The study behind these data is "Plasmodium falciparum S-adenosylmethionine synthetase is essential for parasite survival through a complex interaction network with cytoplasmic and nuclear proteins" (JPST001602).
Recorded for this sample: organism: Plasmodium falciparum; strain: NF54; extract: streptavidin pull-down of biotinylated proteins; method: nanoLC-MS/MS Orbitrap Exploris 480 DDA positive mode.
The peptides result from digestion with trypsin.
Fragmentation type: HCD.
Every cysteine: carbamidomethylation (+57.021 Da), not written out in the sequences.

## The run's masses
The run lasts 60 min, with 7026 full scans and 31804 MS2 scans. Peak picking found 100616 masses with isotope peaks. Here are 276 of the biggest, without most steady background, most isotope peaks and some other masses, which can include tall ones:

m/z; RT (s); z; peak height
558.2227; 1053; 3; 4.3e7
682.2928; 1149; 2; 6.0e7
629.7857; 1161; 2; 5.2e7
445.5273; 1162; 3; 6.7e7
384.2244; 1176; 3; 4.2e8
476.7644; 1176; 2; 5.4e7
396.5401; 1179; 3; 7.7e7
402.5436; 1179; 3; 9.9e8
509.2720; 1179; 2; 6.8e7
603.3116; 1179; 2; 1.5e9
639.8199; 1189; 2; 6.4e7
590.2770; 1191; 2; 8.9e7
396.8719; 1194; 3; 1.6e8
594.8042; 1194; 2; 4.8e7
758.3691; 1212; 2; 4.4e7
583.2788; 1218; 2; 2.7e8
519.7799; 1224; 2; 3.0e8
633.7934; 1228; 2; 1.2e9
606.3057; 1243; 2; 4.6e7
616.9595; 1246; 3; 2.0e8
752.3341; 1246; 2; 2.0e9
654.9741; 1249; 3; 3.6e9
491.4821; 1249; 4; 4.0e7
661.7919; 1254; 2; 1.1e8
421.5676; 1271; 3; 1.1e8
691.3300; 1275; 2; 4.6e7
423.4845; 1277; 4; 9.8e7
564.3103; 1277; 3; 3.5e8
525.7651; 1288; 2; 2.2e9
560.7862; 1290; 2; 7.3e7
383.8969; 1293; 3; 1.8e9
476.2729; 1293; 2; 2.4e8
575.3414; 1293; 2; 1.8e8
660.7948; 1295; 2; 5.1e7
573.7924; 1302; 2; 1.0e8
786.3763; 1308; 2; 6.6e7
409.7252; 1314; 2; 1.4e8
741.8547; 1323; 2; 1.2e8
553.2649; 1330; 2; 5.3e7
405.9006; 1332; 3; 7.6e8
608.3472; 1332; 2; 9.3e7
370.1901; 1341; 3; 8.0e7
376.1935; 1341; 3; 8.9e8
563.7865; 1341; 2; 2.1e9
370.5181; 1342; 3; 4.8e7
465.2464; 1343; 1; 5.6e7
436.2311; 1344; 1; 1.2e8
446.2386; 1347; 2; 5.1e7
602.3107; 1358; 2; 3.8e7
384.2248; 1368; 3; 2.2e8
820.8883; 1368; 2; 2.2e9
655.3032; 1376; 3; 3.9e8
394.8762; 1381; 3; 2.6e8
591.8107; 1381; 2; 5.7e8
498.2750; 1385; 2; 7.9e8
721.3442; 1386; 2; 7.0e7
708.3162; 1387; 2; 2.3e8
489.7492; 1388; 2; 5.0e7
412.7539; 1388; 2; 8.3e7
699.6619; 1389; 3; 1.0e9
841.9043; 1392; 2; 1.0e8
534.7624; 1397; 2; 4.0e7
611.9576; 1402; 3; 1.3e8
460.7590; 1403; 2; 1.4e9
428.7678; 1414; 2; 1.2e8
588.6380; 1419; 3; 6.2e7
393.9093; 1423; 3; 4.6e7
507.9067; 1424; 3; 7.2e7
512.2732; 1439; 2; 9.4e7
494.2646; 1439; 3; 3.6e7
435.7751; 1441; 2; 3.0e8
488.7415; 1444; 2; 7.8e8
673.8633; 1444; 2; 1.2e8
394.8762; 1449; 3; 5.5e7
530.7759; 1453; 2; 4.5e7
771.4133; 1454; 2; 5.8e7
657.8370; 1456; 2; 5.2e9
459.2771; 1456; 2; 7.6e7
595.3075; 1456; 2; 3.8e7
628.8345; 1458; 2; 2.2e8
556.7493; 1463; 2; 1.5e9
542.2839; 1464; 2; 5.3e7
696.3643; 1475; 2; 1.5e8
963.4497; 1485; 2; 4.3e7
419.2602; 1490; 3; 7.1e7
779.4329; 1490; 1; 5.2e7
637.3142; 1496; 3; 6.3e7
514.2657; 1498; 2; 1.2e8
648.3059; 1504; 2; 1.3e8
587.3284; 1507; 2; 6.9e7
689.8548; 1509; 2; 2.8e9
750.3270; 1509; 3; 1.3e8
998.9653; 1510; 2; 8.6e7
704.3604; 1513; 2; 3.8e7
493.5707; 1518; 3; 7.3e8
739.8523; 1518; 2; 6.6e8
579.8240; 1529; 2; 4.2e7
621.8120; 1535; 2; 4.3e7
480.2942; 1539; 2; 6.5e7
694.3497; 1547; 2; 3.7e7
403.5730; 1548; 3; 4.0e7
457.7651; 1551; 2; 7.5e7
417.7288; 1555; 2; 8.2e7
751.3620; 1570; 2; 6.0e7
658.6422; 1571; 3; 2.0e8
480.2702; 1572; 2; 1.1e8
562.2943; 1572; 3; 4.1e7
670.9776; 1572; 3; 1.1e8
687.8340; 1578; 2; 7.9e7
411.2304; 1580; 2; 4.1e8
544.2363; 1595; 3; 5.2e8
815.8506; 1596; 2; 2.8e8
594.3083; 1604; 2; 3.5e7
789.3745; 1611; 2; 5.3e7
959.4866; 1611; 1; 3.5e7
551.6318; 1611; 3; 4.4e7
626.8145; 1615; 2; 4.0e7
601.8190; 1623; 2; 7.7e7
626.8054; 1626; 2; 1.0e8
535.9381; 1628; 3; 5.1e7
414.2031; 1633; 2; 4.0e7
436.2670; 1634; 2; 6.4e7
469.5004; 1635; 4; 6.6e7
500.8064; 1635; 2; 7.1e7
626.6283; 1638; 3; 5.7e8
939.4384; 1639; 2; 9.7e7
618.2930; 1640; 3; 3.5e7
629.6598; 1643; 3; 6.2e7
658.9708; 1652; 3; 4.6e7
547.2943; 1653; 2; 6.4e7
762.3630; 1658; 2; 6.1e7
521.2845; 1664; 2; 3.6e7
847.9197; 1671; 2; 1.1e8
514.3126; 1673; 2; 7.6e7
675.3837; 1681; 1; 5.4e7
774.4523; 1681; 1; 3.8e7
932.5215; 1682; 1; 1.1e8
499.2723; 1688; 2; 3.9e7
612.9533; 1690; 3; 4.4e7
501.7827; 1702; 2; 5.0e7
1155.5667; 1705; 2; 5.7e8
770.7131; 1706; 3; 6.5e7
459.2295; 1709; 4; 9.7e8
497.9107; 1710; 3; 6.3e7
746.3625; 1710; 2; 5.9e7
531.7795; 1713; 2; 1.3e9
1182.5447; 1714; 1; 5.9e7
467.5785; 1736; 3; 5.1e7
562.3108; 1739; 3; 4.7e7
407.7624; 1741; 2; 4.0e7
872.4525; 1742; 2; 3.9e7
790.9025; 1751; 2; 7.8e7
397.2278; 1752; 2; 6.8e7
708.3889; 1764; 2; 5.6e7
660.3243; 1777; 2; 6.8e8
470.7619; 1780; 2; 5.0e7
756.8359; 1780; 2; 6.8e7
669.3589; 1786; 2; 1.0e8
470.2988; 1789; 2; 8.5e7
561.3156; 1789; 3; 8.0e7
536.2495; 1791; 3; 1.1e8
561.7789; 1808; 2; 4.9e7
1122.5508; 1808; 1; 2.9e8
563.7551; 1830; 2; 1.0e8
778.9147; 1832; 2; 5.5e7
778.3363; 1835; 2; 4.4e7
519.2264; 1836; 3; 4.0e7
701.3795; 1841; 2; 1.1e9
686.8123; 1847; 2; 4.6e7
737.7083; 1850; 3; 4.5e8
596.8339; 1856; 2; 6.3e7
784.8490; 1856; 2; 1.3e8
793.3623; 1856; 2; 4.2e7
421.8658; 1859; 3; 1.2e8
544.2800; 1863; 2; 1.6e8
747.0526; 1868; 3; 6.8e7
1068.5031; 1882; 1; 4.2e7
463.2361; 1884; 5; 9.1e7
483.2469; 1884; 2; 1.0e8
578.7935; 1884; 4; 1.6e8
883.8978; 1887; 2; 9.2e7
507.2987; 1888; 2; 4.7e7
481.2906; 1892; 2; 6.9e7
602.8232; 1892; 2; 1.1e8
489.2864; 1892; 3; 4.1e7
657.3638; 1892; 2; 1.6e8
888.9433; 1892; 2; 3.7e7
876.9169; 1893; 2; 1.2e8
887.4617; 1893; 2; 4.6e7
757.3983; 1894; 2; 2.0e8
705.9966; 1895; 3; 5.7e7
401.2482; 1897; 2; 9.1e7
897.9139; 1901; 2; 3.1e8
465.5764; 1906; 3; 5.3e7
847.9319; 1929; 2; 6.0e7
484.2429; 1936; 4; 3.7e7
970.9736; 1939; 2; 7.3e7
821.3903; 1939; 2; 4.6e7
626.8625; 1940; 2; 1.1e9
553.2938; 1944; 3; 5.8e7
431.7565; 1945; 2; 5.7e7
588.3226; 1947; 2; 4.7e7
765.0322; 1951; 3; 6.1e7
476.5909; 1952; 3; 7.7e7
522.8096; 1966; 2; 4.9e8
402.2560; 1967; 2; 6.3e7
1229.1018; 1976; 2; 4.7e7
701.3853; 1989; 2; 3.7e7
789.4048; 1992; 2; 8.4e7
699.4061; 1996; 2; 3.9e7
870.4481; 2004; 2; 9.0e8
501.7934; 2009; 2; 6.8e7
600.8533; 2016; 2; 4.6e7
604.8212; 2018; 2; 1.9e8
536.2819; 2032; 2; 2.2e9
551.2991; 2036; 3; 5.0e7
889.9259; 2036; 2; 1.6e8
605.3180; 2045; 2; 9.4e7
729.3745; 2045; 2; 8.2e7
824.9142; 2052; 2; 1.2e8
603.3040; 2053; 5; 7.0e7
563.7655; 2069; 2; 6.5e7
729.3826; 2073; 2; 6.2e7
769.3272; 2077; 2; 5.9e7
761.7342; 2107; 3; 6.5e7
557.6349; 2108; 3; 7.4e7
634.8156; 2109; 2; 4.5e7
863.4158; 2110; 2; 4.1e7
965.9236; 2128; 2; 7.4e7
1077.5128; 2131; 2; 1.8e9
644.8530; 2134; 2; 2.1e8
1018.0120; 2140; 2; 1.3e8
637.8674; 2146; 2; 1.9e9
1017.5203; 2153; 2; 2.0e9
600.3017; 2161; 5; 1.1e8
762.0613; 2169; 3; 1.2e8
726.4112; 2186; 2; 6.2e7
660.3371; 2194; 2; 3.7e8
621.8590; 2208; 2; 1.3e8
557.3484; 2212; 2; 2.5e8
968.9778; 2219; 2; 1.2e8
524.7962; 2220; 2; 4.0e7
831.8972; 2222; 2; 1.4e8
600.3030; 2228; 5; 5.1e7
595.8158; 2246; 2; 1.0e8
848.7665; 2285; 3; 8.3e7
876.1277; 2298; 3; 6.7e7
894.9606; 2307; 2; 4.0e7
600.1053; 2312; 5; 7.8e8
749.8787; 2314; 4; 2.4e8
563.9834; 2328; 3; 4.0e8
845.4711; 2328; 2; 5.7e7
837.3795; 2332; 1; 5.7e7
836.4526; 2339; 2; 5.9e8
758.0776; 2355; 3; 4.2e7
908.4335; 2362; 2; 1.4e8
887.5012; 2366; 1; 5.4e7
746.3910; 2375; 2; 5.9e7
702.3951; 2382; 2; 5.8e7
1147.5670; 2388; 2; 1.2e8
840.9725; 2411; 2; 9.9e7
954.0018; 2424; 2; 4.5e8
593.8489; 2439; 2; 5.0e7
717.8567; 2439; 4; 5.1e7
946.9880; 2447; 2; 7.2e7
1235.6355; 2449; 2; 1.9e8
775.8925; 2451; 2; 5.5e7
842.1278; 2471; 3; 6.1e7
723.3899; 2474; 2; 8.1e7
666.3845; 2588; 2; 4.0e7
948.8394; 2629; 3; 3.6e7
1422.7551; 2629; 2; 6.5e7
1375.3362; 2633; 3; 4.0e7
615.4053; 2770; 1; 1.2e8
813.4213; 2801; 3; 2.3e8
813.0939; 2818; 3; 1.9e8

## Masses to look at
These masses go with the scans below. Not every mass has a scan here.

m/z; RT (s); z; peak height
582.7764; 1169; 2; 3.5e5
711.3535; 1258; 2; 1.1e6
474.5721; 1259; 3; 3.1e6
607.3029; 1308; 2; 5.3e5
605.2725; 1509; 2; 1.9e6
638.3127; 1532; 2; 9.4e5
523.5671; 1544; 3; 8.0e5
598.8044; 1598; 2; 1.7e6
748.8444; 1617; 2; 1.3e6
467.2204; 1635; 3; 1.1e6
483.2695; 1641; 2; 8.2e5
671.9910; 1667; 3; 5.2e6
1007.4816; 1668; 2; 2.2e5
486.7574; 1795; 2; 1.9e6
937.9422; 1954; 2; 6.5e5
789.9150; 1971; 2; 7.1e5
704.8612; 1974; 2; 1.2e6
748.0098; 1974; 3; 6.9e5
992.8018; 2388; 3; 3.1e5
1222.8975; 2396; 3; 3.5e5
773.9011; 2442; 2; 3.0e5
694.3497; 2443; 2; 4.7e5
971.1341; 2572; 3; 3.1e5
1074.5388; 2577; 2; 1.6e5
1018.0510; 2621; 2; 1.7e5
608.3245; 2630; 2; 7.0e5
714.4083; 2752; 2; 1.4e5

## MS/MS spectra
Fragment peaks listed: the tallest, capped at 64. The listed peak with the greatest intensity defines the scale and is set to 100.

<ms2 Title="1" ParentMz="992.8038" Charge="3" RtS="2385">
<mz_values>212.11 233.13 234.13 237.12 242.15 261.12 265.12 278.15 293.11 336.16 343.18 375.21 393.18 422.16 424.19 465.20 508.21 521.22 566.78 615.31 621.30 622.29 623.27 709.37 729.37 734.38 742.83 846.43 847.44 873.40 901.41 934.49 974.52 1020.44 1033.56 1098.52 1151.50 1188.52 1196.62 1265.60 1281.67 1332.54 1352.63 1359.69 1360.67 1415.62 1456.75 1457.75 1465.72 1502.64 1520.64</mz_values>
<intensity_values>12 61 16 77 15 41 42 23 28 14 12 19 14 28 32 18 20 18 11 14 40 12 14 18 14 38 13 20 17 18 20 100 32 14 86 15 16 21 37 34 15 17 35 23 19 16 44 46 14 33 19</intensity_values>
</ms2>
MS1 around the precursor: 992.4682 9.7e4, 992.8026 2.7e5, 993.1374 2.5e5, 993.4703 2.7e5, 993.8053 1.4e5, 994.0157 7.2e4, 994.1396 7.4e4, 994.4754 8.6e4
Best match: TYAEIEGHSAEGSTSPYYVSLILDDMK - 0.99
Peak labels: 278.15 -> y2 +MK; 393.18 -> y3 +D; 508.21 -> y4 +D; 621.30 -> y5 +L; 734.38 -> y6 +I; 847.44 -> y7 +L; 934.49 -> y8 +S; 1033.56 -> y9 +V; 1196.62 -> y10 +Y; 1359.69 -> y11 +Y; 1456.75 -> y12 +P; 265.12 -> b2 +TY; 336.16 -> b3 +A; 465.20 -> b4 +E; 901.41 -> b8; 1188.52 -> b11 +SAE; 623.27 -> b12(2+) +G; 1520.64 -> b15 +STS; 1415.62 -> b26(2+); 261.12 -> y2-NH3; 1098.52 -> y20-NH3(2+); 1502.64 -> b15-H2O; 237.12 -> a2; 424.19 -> internal-PYY; 1457.75 -> y12 M+1

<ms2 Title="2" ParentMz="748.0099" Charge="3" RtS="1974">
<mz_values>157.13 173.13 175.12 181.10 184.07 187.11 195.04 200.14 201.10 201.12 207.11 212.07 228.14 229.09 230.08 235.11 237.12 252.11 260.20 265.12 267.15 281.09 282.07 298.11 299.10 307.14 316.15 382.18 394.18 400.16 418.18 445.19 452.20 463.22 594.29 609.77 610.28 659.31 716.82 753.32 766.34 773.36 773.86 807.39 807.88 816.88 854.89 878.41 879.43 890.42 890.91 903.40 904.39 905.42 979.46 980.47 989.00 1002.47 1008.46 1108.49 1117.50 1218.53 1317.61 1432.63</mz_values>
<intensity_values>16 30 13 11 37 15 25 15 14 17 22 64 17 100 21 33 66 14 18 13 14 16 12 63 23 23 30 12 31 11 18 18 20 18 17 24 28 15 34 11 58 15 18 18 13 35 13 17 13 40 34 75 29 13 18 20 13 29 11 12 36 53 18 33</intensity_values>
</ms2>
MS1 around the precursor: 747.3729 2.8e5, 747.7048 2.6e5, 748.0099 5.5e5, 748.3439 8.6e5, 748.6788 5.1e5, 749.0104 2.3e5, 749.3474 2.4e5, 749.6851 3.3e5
Best match: NNSFFSIDVTDVHGDSISCK - 0.99
Peak labels: 307.14 -> y2 +CK; 394.18 -> y3 +S; 594.29 -> y5 +SI; 766.34 -> y7 +GD; 903.40 -> y8 +H; 452.20 -> y8(2+); 1002.47 -> y9 +V; 1117.50 -> y10 +D; 1218.53 -> y11 +T; 609.77 -> y11(2+); 1317.61 -> y12 +V; 659.31 -> y12(2+); 1432.63 -> y13 +D; 716.82 -> y13(2+); 773.36 -> y14(2+) +I; 816.88 -> y15(2+) +S; 890.42 -> y16(2+) +F; 229.09 -> b2 +NN; 807.88 -> y15-H2O(2+); 212.07 -> b2-NH3; 298.11 -> b3-H2O; 299.10 -> b3-NH3; 445.19 -> b4-H2O; 1108.49 -> b10-NH3; 201.10 -> a2; 173.13 -> internal-SI-CO; 201.12 -> internal-SI; 207.11 -> internal-SF-CO; 235.11 -> internal-SF; 316.15 -> internal-SID; 382.18 -> internal-SFF; 463.22 -> internal-FSID; 610.28 -> y11(2+) M+1; 773.86 -> y14(2+) M+1

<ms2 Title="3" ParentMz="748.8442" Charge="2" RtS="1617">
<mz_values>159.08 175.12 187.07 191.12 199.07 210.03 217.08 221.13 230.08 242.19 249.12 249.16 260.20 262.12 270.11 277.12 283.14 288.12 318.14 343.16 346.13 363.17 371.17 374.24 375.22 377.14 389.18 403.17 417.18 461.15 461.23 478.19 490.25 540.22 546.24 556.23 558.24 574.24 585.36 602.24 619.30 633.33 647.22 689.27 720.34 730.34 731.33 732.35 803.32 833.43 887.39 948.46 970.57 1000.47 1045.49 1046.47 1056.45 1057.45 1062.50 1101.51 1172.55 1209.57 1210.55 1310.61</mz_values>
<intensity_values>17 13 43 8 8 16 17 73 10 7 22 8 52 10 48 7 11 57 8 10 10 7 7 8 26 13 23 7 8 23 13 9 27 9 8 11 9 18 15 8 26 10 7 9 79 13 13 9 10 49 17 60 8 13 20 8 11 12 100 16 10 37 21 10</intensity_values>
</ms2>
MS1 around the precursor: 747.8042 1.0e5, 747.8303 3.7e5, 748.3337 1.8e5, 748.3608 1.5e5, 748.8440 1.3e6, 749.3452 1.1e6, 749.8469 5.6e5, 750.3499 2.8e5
Best match: ADTFNDLTEDDIK - 0.99
Peak labels: 260.20 -> y2 +IK; 375.22 -> y3 +D; 490.25 -> y4 +D; 619.30 -> y5 +E; 720.34 -> y6 +T; 833.43 -> y7 +L; 948.46 -> y8 +D; 1062.50 -> y9 +N; 1209.57 -> y10 +F; 1310.61 -> y11 +T; 187.07 -> b2 +AD; 288.12 -> b3 +T; 242.19 -> y2-H2O; 270.11 -> b3-H2O; 417.18 -> b4-H2O; 159.08 -> a2; 217.08 -> internal-DT; 221.13 -> internal-TF-CO; 230.08 -> internal-ND; 249.12 -> internal-TF; 262.12 -> internal-FN; 343.16 -> internal-NDL; 363.17 -> internal-TFN; 377.14 -> internal-FND; 461.15 -> internal-TEDD; 478.19 -> internal-DTFN

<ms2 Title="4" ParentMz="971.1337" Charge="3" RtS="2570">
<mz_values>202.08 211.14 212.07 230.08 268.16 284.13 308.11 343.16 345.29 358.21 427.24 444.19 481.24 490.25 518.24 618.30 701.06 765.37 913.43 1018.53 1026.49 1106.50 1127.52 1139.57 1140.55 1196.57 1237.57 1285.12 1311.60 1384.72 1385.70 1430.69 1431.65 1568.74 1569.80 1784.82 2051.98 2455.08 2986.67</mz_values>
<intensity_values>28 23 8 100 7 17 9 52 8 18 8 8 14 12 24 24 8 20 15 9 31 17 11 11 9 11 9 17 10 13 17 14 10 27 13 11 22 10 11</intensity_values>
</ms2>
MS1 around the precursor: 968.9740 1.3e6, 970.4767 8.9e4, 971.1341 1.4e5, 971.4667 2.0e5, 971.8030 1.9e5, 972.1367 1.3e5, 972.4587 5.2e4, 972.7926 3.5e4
Best match: NDIPIFCPGLTDGSLGDNLFFHNYGK - 0.90
Peak labels: 481.24 -> y4; 618.30 -> y5 +H; 765.37 -> y6 +F; 1139.57 -> y9 +NLF; 1311.60 -> y11 +GD; 1568.74 -> y14 +GSL; 1784.82 -> y16 +TD; 2051.98 -> y19 +PGL; 1026.49 -> y19(2+); 1106.50 -> y20(2+) +C; 1285.12 -> y23(2+) +PIF; 230.08 -> b2 +ND; 343.16 -> b3 +I; 1237.57 -> y10-NH3; 212.07 -> b2-H2O; 202.08 -> a2; 211.14 -> internal-IP; 268.16 -> internal-PGL; 358.21 -> internal-PIF; 518.24 -> internal-PIFC

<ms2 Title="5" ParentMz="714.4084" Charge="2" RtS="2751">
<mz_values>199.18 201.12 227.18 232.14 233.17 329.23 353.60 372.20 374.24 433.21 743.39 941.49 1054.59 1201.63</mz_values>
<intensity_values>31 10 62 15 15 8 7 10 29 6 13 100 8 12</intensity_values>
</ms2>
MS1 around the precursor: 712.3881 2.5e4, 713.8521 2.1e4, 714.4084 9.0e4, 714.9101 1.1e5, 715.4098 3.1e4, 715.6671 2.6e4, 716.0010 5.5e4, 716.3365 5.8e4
Best match: ILFIPTPWLDGR - 0.90
Peak labels: 232.14 -> y2 +GR; 743.39 -> y6; 372.20 -> y6(2+); 941.49 -> y8 +PT; 1201.63 -> y10 +FI; 227.18 -> b2 +IL; 374.24 -> b3 +F; 199.18 -> a2

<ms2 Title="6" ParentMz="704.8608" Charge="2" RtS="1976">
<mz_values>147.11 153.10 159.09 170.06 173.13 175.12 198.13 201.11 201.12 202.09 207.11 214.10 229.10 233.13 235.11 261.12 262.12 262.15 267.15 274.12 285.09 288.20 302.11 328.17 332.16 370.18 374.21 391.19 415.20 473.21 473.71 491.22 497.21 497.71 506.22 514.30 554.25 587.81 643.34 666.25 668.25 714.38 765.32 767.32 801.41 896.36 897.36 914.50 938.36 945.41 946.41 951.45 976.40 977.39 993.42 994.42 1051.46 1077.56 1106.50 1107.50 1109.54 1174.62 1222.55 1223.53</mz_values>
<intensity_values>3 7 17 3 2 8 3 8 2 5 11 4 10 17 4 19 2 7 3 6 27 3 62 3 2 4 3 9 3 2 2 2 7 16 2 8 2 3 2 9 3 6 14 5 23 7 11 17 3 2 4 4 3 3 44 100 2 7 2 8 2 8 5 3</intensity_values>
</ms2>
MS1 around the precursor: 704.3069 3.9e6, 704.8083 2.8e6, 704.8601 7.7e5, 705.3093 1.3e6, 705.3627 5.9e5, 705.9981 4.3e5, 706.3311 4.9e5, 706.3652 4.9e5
Best match: SFPYISAEPELR - 0.99
Peak labels: 175.12 -> y1 +R; 288.20 -> y2 +L; 514.30 -> y4 +PE; 643.34 -> y5 +E; 714.38 -> y6 +A; 801.41 -> y7 +S; 914.50 -> y8 +I; 1077.56 -> y9 +Y; 1174.62 -> y10 +P; 587.81 -> y10(2+); 235.11 -> b2 +SF; 332.16 -> b3 +P; 207.11 -> a2

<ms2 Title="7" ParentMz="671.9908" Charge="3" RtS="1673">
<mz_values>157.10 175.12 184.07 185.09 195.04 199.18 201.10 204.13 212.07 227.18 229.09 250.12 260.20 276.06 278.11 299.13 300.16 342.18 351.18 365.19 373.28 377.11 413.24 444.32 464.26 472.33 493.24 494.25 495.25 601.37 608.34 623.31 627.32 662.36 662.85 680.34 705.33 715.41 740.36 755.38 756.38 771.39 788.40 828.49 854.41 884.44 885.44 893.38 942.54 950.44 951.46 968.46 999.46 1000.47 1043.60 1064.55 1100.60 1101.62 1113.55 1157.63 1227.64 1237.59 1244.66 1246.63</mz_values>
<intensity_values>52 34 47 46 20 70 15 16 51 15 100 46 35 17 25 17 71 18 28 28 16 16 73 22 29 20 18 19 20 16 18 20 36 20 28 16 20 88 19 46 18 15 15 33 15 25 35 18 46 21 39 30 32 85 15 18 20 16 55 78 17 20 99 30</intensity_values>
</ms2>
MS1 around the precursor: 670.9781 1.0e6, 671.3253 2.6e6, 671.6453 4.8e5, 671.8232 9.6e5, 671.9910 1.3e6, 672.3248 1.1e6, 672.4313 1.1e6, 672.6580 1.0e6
Best match: NVHLYQYQNNTDMFVK - 0.90
Peak labels: 740.36 -> y6; 854.41 -> y7 +N; 968.46 -> y8 +N; 950.44 -> y15(2+); 351.18 -> b3 +NVH; 464.26 -> b4 +L; 627.32 -> b5 +Y; 755.38 -> b6 +Q

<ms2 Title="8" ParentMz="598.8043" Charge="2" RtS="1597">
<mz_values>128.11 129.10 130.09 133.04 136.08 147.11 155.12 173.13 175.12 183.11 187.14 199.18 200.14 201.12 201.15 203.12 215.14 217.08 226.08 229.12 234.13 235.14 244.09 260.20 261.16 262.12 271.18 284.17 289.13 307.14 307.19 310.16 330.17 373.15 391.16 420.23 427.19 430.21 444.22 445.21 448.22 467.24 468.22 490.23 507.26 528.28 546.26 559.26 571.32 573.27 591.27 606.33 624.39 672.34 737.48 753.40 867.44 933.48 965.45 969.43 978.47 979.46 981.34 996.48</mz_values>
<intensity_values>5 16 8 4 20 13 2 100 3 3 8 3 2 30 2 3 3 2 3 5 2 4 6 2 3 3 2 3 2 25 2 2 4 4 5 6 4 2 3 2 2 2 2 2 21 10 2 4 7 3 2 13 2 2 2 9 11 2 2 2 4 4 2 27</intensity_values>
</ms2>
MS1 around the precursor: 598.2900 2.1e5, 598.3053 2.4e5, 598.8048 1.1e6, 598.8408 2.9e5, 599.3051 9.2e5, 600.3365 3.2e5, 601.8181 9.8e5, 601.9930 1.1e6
Best match: TVENFVSICK - 0.99
Peak labels: 147.11 -> y1 +K; 307.14 -> y2 +C; 420.23 -> y3 +I; 507.26 -> y4 +S; 606.33 -> y5 +V; 753.40 -> y6 +F; 867.44 -> y7 +N; 996.48 -> y8 +E; 201.12 -> b2 +TV; 330.17 -> b3 +E; 591.27 -> b5 +NF; 129.10 -> y1-H2O; 130.09 -> y1-NH3; 289.13 -> y2-H2O; 978.47 -> y8-H2O; 979.46 -> y8-NH3; 183.11 -> b2-H2O; 573.27 -> b5-H2O; 672.34 -> b6-H2O; 173.13 -> a2; 226.08 -> internal-EN-H2O; 229.12 -> internal-VE; 234.13 -> internal-NF-CO; 244.09 -> internal-EN; 262.12 -> internal-NF; 373.15 -> internal-ENF-H2O; 391.16 -> internal-ENF; 448.22 -> internal-NFVS; 133.04 -> imm C(cam)

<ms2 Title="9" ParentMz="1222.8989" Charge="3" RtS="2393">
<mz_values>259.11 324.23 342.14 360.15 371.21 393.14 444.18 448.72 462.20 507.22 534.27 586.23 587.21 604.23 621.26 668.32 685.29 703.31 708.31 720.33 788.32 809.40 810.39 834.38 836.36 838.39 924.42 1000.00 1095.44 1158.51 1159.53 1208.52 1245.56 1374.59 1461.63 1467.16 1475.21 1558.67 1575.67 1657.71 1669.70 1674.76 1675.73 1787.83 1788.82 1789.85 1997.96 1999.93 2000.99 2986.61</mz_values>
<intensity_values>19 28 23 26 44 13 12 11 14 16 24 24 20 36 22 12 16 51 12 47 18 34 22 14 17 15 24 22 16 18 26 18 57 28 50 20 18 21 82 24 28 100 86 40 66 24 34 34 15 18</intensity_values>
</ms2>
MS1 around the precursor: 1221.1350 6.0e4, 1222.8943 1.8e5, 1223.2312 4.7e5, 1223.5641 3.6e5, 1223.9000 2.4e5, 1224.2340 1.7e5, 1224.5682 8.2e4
Best match: SGNTFNVNDYINDTNPIIVNSESSFDQFYHSK - 0.99
Peak labels: 371.21 -> y3 +HSK; 534.27 -> y4 +Y; 809.40 -> y6 +QF; 924.42 -> y7 +D; 1158.51 -> y9 +SF; 1245.56 -> y10 +S; 1374.59 -> y11 +E; 1461.63 -> y12 +S; 1575.67 -> y13 +N; 1674.76 -> y14 +V; 1787.83 -> y15 +I; 1997.96 -> y17 +PI; 259.11 -> b3 +SGN; 360.15 -> b4 +T; 507.22 -> b5 +F; 621.26 -> b6 +N; 720.33 -> b7 +V; 834.38 -> b8 +N; 1669.70 -> b15; 1558.67 -> y13-NH3; 1657.71 -> y14-NH3; 342.14 -> b4-H2O; 604.23 -> b6-NH3; 703.31 -> b7-NH3; 1095.44 -> b10-NH3; 1208.52 -> b11-NH3; 324.23 -> internal-PII; 393.14 -> internal-NDY

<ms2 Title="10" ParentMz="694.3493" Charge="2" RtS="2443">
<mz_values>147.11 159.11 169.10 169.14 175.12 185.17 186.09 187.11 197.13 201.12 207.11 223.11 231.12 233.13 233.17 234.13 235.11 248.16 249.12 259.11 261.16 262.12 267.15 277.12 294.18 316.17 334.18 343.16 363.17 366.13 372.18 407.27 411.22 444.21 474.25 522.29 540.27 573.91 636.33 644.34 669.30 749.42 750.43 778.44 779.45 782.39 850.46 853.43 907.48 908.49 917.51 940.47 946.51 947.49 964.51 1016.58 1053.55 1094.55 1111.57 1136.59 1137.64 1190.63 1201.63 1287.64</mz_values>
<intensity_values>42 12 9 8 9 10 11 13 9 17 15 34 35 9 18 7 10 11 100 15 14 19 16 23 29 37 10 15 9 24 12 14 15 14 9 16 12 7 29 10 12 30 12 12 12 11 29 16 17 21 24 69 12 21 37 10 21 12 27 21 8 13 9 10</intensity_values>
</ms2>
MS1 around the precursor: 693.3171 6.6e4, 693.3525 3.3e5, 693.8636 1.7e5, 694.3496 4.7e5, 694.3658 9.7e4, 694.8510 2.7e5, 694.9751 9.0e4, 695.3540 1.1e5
Best match: EFFNTLNDIFK - 0.99
Peak labels: 147.11 -> y1 +K; 294.18 -> y2 +F; 407.27 -> y3 +I; 522.29 -> y4 +D; 636.33 -> y5 +N; 749.42 -> y6 +L; 850.46 -> y7 +T; 964.51 -> y8 +N; 1111.57 -> y9 +F; 277.12 -> b2 +EF; 946.51 -> y8-H2O; 947.49 -> y8-NH3; 474.25 -> y8-NH3(2+); 1094.55 -> y9-NH3; 259.11 -> b2-H2O; 249.12 -> a2; 343.16 -> internal-LND; 444.21 -> internal-TLND

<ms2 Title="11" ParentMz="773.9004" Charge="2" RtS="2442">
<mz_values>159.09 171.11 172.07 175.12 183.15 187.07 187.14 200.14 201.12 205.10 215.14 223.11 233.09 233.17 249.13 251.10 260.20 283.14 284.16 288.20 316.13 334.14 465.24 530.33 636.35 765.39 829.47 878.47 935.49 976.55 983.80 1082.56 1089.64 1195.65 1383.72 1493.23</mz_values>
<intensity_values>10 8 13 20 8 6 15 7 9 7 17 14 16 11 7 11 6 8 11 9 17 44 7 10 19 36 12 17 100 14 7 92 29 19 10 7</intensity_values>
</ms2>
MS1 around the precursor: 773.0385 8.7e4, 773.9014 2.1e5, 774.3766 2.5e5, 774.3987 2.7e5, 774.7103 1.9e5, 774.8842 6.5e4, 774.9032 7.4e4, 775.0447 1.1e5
Best match: YSTLFGLESFNLR - 0.99
Peak labels: 175.12 -> y1 +R; 288.20 -> y2 +L; 636.35 -> y5 +SFN; 765.39 -> y6 +E; 878.47 -> y7 +L; 935.49 -> y8 +G; 1082.56 -> y9 +F; 1195.65 -> y10 +L; 1383.72 -> y12 +ST; 251.10 -> b2 +YS; 465.24 -> b4 +TL; 233.09 -> b2-H2O; 334.14 -> b3-H2O; 223.11 -> a2; 171.11 -> internal-GL; 187.14 -> internal-TL-CO; 205.10 -> internal-FG; 215.14 -> internal-TL

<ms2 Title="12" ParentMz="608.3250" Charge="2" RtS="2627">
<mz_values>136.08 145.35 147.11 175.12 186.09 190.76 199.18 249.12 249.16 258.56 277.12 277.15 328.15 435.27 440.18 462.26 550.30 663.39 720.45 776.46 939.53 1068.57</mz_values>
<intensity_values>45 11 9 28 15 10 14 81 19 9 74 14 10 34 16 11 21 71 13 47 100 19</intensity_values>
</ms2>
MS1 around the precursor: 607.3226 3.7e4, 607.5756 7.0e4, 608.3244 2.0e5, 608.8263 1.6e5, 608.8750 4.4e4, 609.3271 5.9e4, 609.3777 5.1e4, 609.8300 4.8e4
Best match: FEYILDFLR - 0.99
Peak labels: 175.12 -> y1 +R; 435.27 -> y3 +FL; 550.30 -> y4 +D; 663.39 -> y5 +L; 939.53 -> y7 +YI; 1068.57 -> y8 +E; 277.12 -> b2 +FE; 440.18 -> b3 +Y; 249.12 -> a2; 136.08 -> imm Y

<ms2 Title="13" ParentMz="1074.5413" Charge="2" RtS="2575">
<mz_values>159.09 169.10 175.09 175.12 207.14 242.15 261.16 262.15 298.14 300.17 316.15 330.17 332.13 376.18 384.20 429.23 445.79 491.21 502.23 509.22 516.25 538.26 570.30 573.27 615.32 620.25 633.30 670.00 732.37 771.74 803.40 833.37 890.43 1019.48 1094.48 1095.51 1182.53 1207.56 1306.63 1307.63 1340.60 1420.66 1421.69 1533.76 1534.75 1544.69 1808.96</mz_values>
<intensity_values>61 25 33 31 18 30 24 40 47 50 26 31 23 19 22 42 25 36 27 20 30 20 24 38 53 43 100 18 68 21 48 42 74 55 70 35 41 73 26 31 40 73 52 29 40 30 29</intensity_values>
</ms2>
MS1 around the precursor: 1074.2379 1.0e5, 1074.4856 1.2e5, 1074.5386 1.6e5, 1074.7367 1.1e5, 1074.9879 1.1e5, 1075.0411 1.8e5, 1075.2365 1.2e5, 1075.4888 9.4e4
Best match: VSELWINVINFNVEDDNK - 0.99
Peak labels: 261.16 -> y2 +NK; 376.18 -> y3 +D; 491.21 -> y4 +D; 620.25 -> y5 +E; 833.37 -> y7 +NV; 1094.48 -> y9 +NF; 1207.56 -> y10 +I; 1306.63 -> y11 +V; 1420.66 -> y12 +N; 1533.76 -> y13 +I; 316.15 -> b3 +VSE; 429.23 -> b4 +L; 615.32 -> b5 +W; 169.10 -> b2-H2O; 298.14 -> b3-H2O; 330.17 -> internal-SEL; 516.25 -> internal-SELW; 159.09 -> imm W; 1307.63 -> y11 M+1; 1534.75 -> y13 M+1

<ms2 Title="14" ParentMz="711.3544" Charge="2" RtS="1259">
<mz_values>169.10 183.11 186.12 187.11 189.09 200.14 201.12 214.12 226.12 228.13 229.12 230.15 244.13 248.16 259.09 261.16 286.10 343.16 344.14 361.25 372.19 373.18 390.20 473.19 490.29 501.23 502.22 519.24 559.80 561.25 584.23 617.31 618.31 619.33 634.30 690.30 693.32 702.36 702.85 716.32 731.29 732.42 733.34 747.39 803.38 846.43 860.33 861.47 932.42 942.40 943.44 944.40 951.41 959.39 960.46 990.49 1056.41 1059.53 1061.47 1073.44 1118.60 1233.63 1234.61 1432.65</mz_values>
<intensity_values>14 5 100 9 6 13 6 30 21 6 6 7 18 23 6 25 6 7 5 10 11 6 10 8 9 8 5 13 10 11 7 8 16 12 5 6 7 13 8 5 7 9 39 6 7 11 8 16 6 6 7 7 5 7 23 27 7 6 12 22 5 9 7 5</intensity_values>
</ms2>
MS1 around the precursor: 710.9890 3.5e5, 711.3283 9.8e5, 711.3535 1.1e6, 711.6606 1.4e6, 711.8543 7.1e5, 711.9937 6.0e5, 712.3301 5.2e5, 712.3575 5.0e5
Best match: STDKEEIEELTK - 0.99
Peak labels: 248.16 -> y2 +TK; 361.25 -> y3 +L; 490.29 -> y4 +E; 619.33 -> y5 +E; 732.42 -> y6 +I; 990.49 -> y8 +EE; 1118.60 -> y9 +K; 559.80 -> y9(2+); 1233.63 -> y10 +D; 617.31 -> y10(2+); 189.09 -> b2 +ST; 561.25 -> b5 +DKE; 690.30 -> b6 +E; 803.38 -> b7 +I; 932.42 -> b8 +E; 1061.47 -> b9 +E; 230.15 -> y2-H2O; 286.10 -> b3-H2O; 702.85 -> precursor-NH3(2+)

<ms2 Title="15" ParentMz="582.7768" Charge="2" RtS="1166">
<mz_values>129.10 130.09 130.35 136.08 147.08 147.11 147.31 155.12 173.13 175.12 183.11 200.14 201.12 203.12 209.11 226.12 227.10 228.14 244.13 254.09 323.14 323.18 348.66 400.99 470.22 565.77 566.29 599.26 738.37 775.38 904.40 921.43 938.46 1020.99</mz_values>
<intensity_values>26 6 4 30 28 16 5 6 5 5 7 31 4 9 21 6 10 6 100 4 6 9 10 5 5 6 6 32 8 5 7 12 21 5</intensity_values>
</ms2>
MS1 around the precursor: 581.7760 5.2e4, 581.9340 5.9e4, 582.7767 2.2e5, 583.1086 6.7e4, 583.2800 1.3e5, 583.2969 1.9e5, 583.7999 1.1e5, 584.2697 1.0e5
Best match: AHNFEPPQPQ - 0.99
Peak labels: 147.08 -> y1 +Q; 244.13 -> y2 +P; 566.29 -> y5 +PPQ; 209.11 -> b2 +AH; 323.14 -> b3 +N; 470.22 -> b4 +F; 599.26 -> b5 +E; 348.66 -> b6(2+) +P; 921.43 -> b8 +PQ; 226.12 -> y2-H2O; 227.10 -> y2-NH3; 904.40 -> b8-NH3

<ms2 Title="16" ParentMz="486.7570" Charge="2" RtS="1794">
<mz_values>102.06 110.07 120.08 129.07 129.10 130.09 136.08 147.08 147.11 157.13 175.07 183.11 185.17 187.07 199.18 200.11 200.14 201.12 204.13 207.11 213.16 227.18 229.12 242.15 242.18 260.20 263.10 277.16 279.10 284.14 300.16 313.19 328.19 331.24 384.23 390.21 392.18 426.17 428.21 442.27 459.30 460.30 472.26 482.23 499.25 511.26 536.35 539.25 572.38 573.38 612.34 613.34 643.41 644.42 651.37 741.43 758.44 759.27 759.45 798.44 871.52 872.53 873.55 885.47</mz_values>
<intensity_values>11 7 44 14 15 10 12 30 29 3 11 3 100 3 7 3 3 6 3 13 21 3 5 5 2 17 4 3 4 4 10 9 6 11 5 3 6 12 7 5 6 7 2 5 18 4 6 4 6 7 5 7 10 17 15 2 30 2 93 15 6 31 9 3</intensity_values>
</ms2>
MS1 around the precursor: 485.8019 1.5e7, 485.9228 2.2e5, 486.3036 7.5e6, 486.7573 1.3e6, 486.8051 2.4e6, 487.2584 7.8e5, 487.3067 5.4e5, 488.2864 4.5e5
Best match: SSFDYLIK - 0.99
Peak labels: 147.11 -> y1 +K; 260.20 -> y2 +I; 536.35 -> y4 +YL; 651.37 -> y5 +D; 798.44 -> y6 +F; 885.47 -> y7 +S; 175.07 -> b2 +SS; 129.10 -> y1-H2O; 130.09 -> y1-NH3; 242.18 -> y2-H2O; 147.08 -> a2; 392.18 -> internal-DYL; 426.17 -> internal-FDY; 539.25 -> internal-FDYL; 120.08 -> imm F; 136.08 -> imm Y

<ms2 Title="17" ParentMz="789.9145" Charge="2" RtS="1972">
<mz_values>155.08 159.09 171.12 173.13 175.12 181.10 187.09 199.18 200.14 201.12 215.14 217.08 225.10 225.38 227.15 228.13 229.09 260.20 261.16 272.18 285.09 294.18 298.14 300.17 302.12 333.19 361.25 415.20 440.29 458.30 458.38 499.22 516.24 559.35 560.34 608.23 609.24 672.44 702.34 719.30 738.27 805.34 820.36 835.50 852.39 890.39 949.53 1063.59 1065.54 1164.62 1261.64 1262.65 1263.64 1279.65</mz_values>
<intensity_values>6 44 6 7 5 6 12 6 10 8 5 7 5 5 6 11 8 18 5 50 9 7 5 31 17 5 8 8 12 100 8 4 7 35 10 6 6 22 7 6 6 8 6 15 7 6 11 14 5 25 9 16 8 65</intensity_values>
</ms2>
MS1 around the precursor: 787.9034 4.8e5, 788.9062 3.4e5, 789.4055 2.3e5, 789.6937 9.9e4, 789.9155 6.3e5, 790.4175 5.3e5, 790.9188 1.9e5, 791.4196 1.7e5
Best match: IWDTNNYLTPTLK - 0.99
Peak labels: 260.20 -> y2 +LK; 361.25 -> y3 +T; 458.30 -> y4 +P; 559.35 -> y5 +T; 672.44 -> y6 +L; 835.50 -> y7 +Y; 949.53 -> y8 +N; 1063.59 -> y9 +N; 1164.62 -> y10 +T; 1279.65 -> y11 +D; 300.17 -> b2 +IW; 415.20 -> b3 +D; 516.24 -> b4 +T; 440.29 -> y4-H2O; 1261.64 -> y11-H2O; 272.18 -> a2; 215.14 -> internal-LT; 217.08 -> internal-DT; 229.09 -> internal-NN; 302.12 -> internal-WD; 159.09 -> imm W

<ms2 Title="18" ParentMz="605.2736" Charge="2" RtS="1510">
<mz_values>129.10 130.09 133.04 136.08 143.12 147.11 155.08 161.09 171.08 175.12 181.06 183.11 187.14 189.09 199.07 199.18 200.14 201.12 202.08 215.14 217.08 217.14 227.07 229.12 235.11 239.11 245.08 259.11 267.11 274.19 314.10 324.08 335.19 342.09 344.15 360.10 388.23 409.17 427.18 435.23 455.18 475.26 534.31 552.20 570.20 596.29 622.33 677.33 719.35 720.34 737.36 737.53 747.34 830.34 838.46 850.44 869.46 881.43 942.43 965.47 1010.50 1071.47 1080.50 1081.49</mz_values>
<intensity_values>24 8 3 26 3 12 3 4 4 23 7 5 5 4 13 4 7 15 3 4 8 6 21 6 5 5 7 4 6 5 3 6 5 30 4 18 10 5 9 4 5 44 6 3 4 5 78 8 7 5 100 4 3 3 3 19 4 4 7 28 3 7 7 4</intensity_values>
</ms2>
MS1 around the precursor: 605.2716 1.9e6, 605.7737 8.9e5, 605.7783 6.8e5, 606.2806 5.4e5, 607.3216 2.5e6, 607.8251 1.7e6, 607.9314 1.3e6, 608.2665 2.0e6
Best match: EDDLDFSNVR - 0.99
Peak labels: 175.12 -> y1 +R; 274.19 -> y2 +V; 388.23 -> y3 +N; 475.26 -> y4 +S; 622.33 -> y5 +F; 737.36 -> y6 +D; 850.44 -> y7 +L; 965.47 -> y8 +D; 1080.50 -> y9 +D; 245.08 -> b2 +ED; 360.10 -> b3 +D; 719.35 -> y6-H2O; 720.34 -> y6-NH3; 227.07 -> b2-H2O; 342.09 -> b3-H2O; 455.18 -> b4-H2O; 570.20 -> b5-H2O; 217.08 -> a2; 201.12 -> internal-DL-CO; 202.08 -> internal-SN; 229.12 -> internal-DL; 235.11 -> internal-FS; 344.15 -> internal-DDL

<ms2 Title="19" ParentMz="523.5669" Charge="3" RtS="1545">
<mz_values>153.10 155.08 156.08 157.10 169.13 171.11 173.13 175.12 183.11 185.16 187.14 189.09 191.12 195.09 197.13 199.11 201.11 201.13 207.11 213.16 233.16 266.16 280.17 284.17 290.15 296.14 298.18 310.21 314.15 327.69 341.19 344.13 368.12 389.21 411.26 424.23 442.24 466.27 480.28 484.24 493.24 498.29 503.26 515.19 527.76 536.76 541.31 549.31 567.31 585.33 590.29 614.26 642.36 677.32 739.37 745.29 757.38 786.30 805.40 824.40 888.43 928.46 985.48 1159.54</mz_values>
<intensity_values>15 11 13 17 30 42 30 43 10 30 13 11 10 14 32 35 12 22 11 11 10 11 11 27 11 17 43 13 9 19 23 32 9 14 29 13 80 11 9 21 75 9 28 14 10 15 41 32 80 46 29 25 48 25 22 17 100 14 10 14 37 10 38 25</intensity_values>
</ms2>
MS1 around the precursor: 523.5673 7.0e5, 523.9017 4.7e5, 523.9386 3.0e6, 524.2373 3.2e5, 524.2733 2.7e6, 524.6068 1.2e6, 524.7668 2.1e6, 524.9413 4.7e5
Best match: FDDHVMFSSNVDR - 0.90
Peak labels: 175.12 -> y1 +R; 290.15 -> y2 +D; 389.21 -> y3 +V; 503.26 -> y4 +N; 590.29 -> y5 +S; 677.32 -> y6 +S; 824.40 -> y7 +F; 527.76 -> y9(2+) +VM; 515.19 -> b4; 614.26 -> b5 +V; 745.29 -> b6 +M

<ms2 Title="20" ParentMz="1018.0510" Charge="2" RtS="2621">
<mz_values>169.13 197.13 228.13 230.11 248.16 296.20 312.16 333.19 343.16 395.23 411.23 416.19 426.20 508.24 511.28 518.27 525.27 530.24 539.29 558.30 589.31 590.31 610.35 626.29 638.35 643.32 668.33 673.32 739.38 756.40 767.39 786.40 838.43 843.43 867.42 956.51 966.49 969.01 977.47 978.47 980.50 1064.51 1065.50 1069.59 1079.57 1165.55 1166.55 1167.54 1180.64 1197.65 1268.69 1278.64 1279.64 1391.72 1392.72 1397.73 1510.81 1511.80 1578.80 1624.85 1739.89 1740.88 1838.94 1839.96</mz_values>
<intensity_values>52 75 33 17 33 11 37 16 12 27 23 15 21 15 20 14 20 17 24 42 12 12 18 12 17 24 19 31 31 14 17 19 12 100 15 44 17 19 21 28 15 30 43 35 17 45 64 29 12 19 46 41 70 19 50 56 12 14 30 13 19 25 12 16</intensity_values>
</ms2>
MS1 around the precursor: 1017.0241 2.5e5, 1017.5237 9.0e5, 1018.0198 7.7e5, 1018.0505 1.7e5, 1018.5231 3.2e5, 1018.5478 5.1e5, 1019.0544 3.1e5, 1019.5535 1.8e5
Best match: VPVDNLEAQLIGLDYFTK - 0.90
Peak labels: 248.16 -> y2 +TK; 395.23 -> y3 +F; 558.30 -> y4 +Y; 673.32 -> y5 +D; 786.40 -> y6 +L; 843.43 -> y7 +G; 956.51 -> y8 +I; 1069.59 -> y9 +L; 1197.65 -> y10 +Q; 1268.69 -> y11 +A; 1397.73 -> y12 +E; 1510.81 -> y13 +L; 1624.85 -> y14 +N; 1739.89 -> y15 +D; 1838.94 -> y16 +V; 197.13 -> b2 +VP; 296.20 -> b3 +V; 411.23 -> b4 +D; 525.27 -> b5 +N; 638.35 -> b6 +L; 767.39 -> b7 +E; 838.43 -> b8 +A; 966.49 -> b9 +Q; 1079.57 -> b10 +L; 1180.64 -> y10-NH3; 508.24 -> b5-NH3; 169.13 -> a2; 610.35 -> a6; 312.16 -> internal-PVD; 343.16 -> internal-DNL; 539.29 -> internal-PVDNL; 668.33 -> internal-PVDNLE
Looks chimeric with: INTQWLLTSGTTEANAWK [z=2] - 228.13 -> b2; 333.19 -> y2; 518.27 -> y4; 589.31 -> y5; 643.32 -> b5; 977.47 -> y9; 1064.51 -> y10; 1165.55 -> y11; 1278.64 -> y12; 1391.72 -> y13

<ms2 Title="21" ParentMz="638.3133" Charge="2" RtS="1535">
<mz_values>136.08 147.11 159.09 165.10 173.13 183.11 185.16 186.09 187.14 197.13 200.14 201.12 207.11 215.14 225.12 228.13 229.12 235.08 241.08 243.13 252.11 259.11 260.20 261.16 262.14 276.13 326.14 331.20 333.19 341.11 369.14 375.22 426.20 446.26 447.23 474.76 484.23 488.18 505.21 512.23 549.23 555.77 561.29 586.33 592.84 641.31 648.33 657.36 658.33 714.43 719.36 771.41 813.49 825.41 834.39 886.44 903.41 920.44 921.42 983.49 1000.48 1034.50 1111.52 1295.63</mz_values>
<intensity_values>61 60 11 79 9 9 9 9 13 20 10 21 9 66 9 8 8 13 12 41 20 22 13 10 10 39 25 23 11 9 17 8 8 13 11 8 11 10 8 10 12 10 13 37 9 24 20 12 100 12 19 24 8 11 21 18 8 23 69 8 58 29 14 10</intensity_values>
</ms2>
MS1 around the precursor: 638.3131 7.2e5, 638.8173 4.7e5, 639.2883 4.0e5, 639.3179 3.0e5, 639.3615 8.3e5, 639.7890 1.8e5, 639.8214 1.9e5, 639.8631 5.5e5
Best match: FQNDLPNNWK - 0.99
Peak labels: 147.11 -> y1 +K; 333.19 -> y2 +W; 447.23 -> y3 +N; 658.33 -> y5 +PN; 771.41 -> y6 +L; 886.44 -> y7 +D; 1000.48 -> y8 +N; 276.13 -> b2 +FQ; 505.21 -> b4 +ND; 641.31 -> y5-NH3; 1111.52 -> y9-NH3; 555.77 -> y9-H2O(2+); 259.11 -> b2-NH3; 326.14 -> internal-PNN; 512.23 -> internal-PNNW; 159.09 -> imm W

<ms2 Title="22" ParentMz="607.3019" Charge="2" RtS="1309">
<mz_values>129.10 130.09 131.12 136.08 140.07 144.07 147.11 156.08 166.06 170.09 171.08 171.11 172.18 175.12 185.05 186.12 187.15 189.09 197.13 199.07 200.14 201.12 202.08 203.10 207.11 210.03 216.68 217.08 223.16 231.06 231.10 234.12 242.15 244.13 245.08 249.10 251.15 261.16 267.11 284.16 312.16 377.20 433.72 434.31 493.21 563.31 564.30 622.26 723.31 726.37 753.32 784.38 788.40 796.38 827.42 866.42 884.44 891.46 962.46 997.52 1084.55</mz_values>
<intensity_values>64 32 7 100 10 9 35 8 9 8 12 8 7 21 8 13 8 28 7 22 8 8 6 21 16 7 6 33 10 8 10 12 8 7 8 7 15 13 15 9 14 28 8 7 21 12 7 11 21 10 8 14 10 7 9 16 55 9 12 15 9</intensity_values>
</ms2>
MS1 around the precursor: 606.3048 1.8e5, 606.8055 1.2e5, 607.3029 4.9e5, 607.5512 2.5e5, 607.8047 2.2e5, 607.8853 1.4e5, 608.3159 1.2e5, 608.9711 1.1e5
Best match: DTLGTYSVTEK - 0.99
Peak labels: 147.11 -> y1 +K; 377.20 -> y3 +TE; 563.31 -> y5 +SV; 726.37 -> y6 +Y; 827.42 -> y7 +T; 884.44 -> y8 +G; 997.52 -> y9 +L; 217.08 -> b2 +DT; 129.10 -> y1-H2O; 130.09 -> y1-NH3; 866.42 -> y8-H2O; 433.72 -> y8-H2O(2+); 199.07 -> b2-H2O; 312.16 -> b3-H2O; 189.09 -> a2; 171.11 -> internal-LG; 201.12 -> internal-VT; 203.10 -> internal-TE-CO; 231.10 -> internal-TE; 136.08 -> imm Y

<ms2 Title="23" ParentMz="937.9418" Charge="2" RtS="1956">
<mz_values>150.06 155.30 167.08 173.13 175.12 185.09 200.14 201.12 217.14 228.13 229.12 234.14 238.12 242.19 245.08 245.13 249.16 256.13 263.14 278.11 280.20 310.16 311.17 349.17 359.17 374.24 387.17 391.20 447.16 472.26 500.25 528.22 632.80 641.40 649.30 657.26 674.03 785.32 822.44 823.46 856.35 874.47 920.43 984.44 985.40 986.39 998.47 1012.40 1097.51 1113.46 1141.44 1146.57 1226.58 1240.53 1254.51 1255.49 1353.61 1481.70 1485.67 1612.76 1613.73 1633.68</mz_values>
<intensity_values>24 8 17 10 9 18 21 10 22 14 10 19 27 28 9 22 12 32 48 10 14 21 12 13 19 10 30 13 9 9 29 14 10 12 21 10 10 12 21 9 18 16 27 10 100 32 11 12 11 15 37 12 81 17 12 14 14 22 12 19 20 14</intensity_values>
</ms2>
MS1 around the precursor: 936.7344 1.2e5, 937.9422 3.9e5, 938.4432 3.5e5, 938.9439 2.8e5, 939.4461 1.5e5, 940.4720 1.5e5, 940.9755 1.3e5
Best match: IKPPSMDEQAEPSAMLM - 0.80
Peak labels: 150.06 -> y1 +M; 263.14 -> y2 +L; 649.30 -> y6; 1633.68 -> y15; 242.19 -> b2 +IK; 1097.51 -> b10; 1226.58 -> b11 +E; 1481.70 -> b14 +PSA; 1612.76 -> b15 +M; 245.13 -> y2-H2O; 238.12 -> internal-PSA-H2O; 256.13 -> internal-PSA; 387.17 -> internal-PSAM; 500.25 -> internal-PSAML; 657.26 -> internal-PPSMDE

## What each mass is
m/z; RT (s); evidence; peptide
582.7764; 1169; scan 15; AHNFEPPQPQ
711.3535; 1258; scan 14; STDKEEIEELTK
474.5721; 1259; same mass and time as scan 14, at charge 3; STDKEEIEELTK
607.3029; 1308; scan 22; DTLGTYSVTEK
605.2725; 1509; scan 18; EDDLDFSNVR
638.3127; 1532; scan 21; FQNDLPNNWK
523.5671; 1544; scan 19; FDDHVMFSSNVDR
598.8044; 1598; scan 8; TVENFVSICK
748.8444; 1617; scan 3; ADTFNDLTEDDIK
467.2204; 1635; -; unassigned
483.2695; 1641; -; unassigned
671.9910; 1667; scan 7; NVHLYQYQNNTDMFVK
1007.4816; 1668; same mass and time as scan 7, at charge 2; NVHLYQYQNNTDMFVK
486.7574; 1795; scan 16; SSFDYLIK
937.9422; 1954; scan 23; IKPPSMDEQAEPSAMLM (uncertain)
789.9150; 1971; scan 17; IWDTNNYLTPTLK
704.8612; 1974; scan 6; SFPYISAEPELR
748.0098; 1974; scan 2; NNSFFSIDVTDVHGDSISCK
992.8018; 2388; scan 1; TYAEIEGHSAEGSTSPYYVSLILDDMK
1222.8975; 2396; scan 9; SGNTFNVNDYINDTNPIIVNSESSFDQFYHSK
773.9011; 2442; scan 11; YSTLFGLESFNLR
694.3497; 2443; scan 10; EFFNTLNDIFK
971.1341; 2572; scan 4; NDIPIFCPGLTDGSLGDNLFFHNYGK
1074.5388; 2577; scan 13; VSELWINVINFNVEDDNK
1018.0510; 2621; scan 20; VPVDNLEAQLIGLDYFTK
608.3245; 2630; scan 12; FEYILDFLR
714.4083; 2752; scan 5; ILFIPTPWLDGR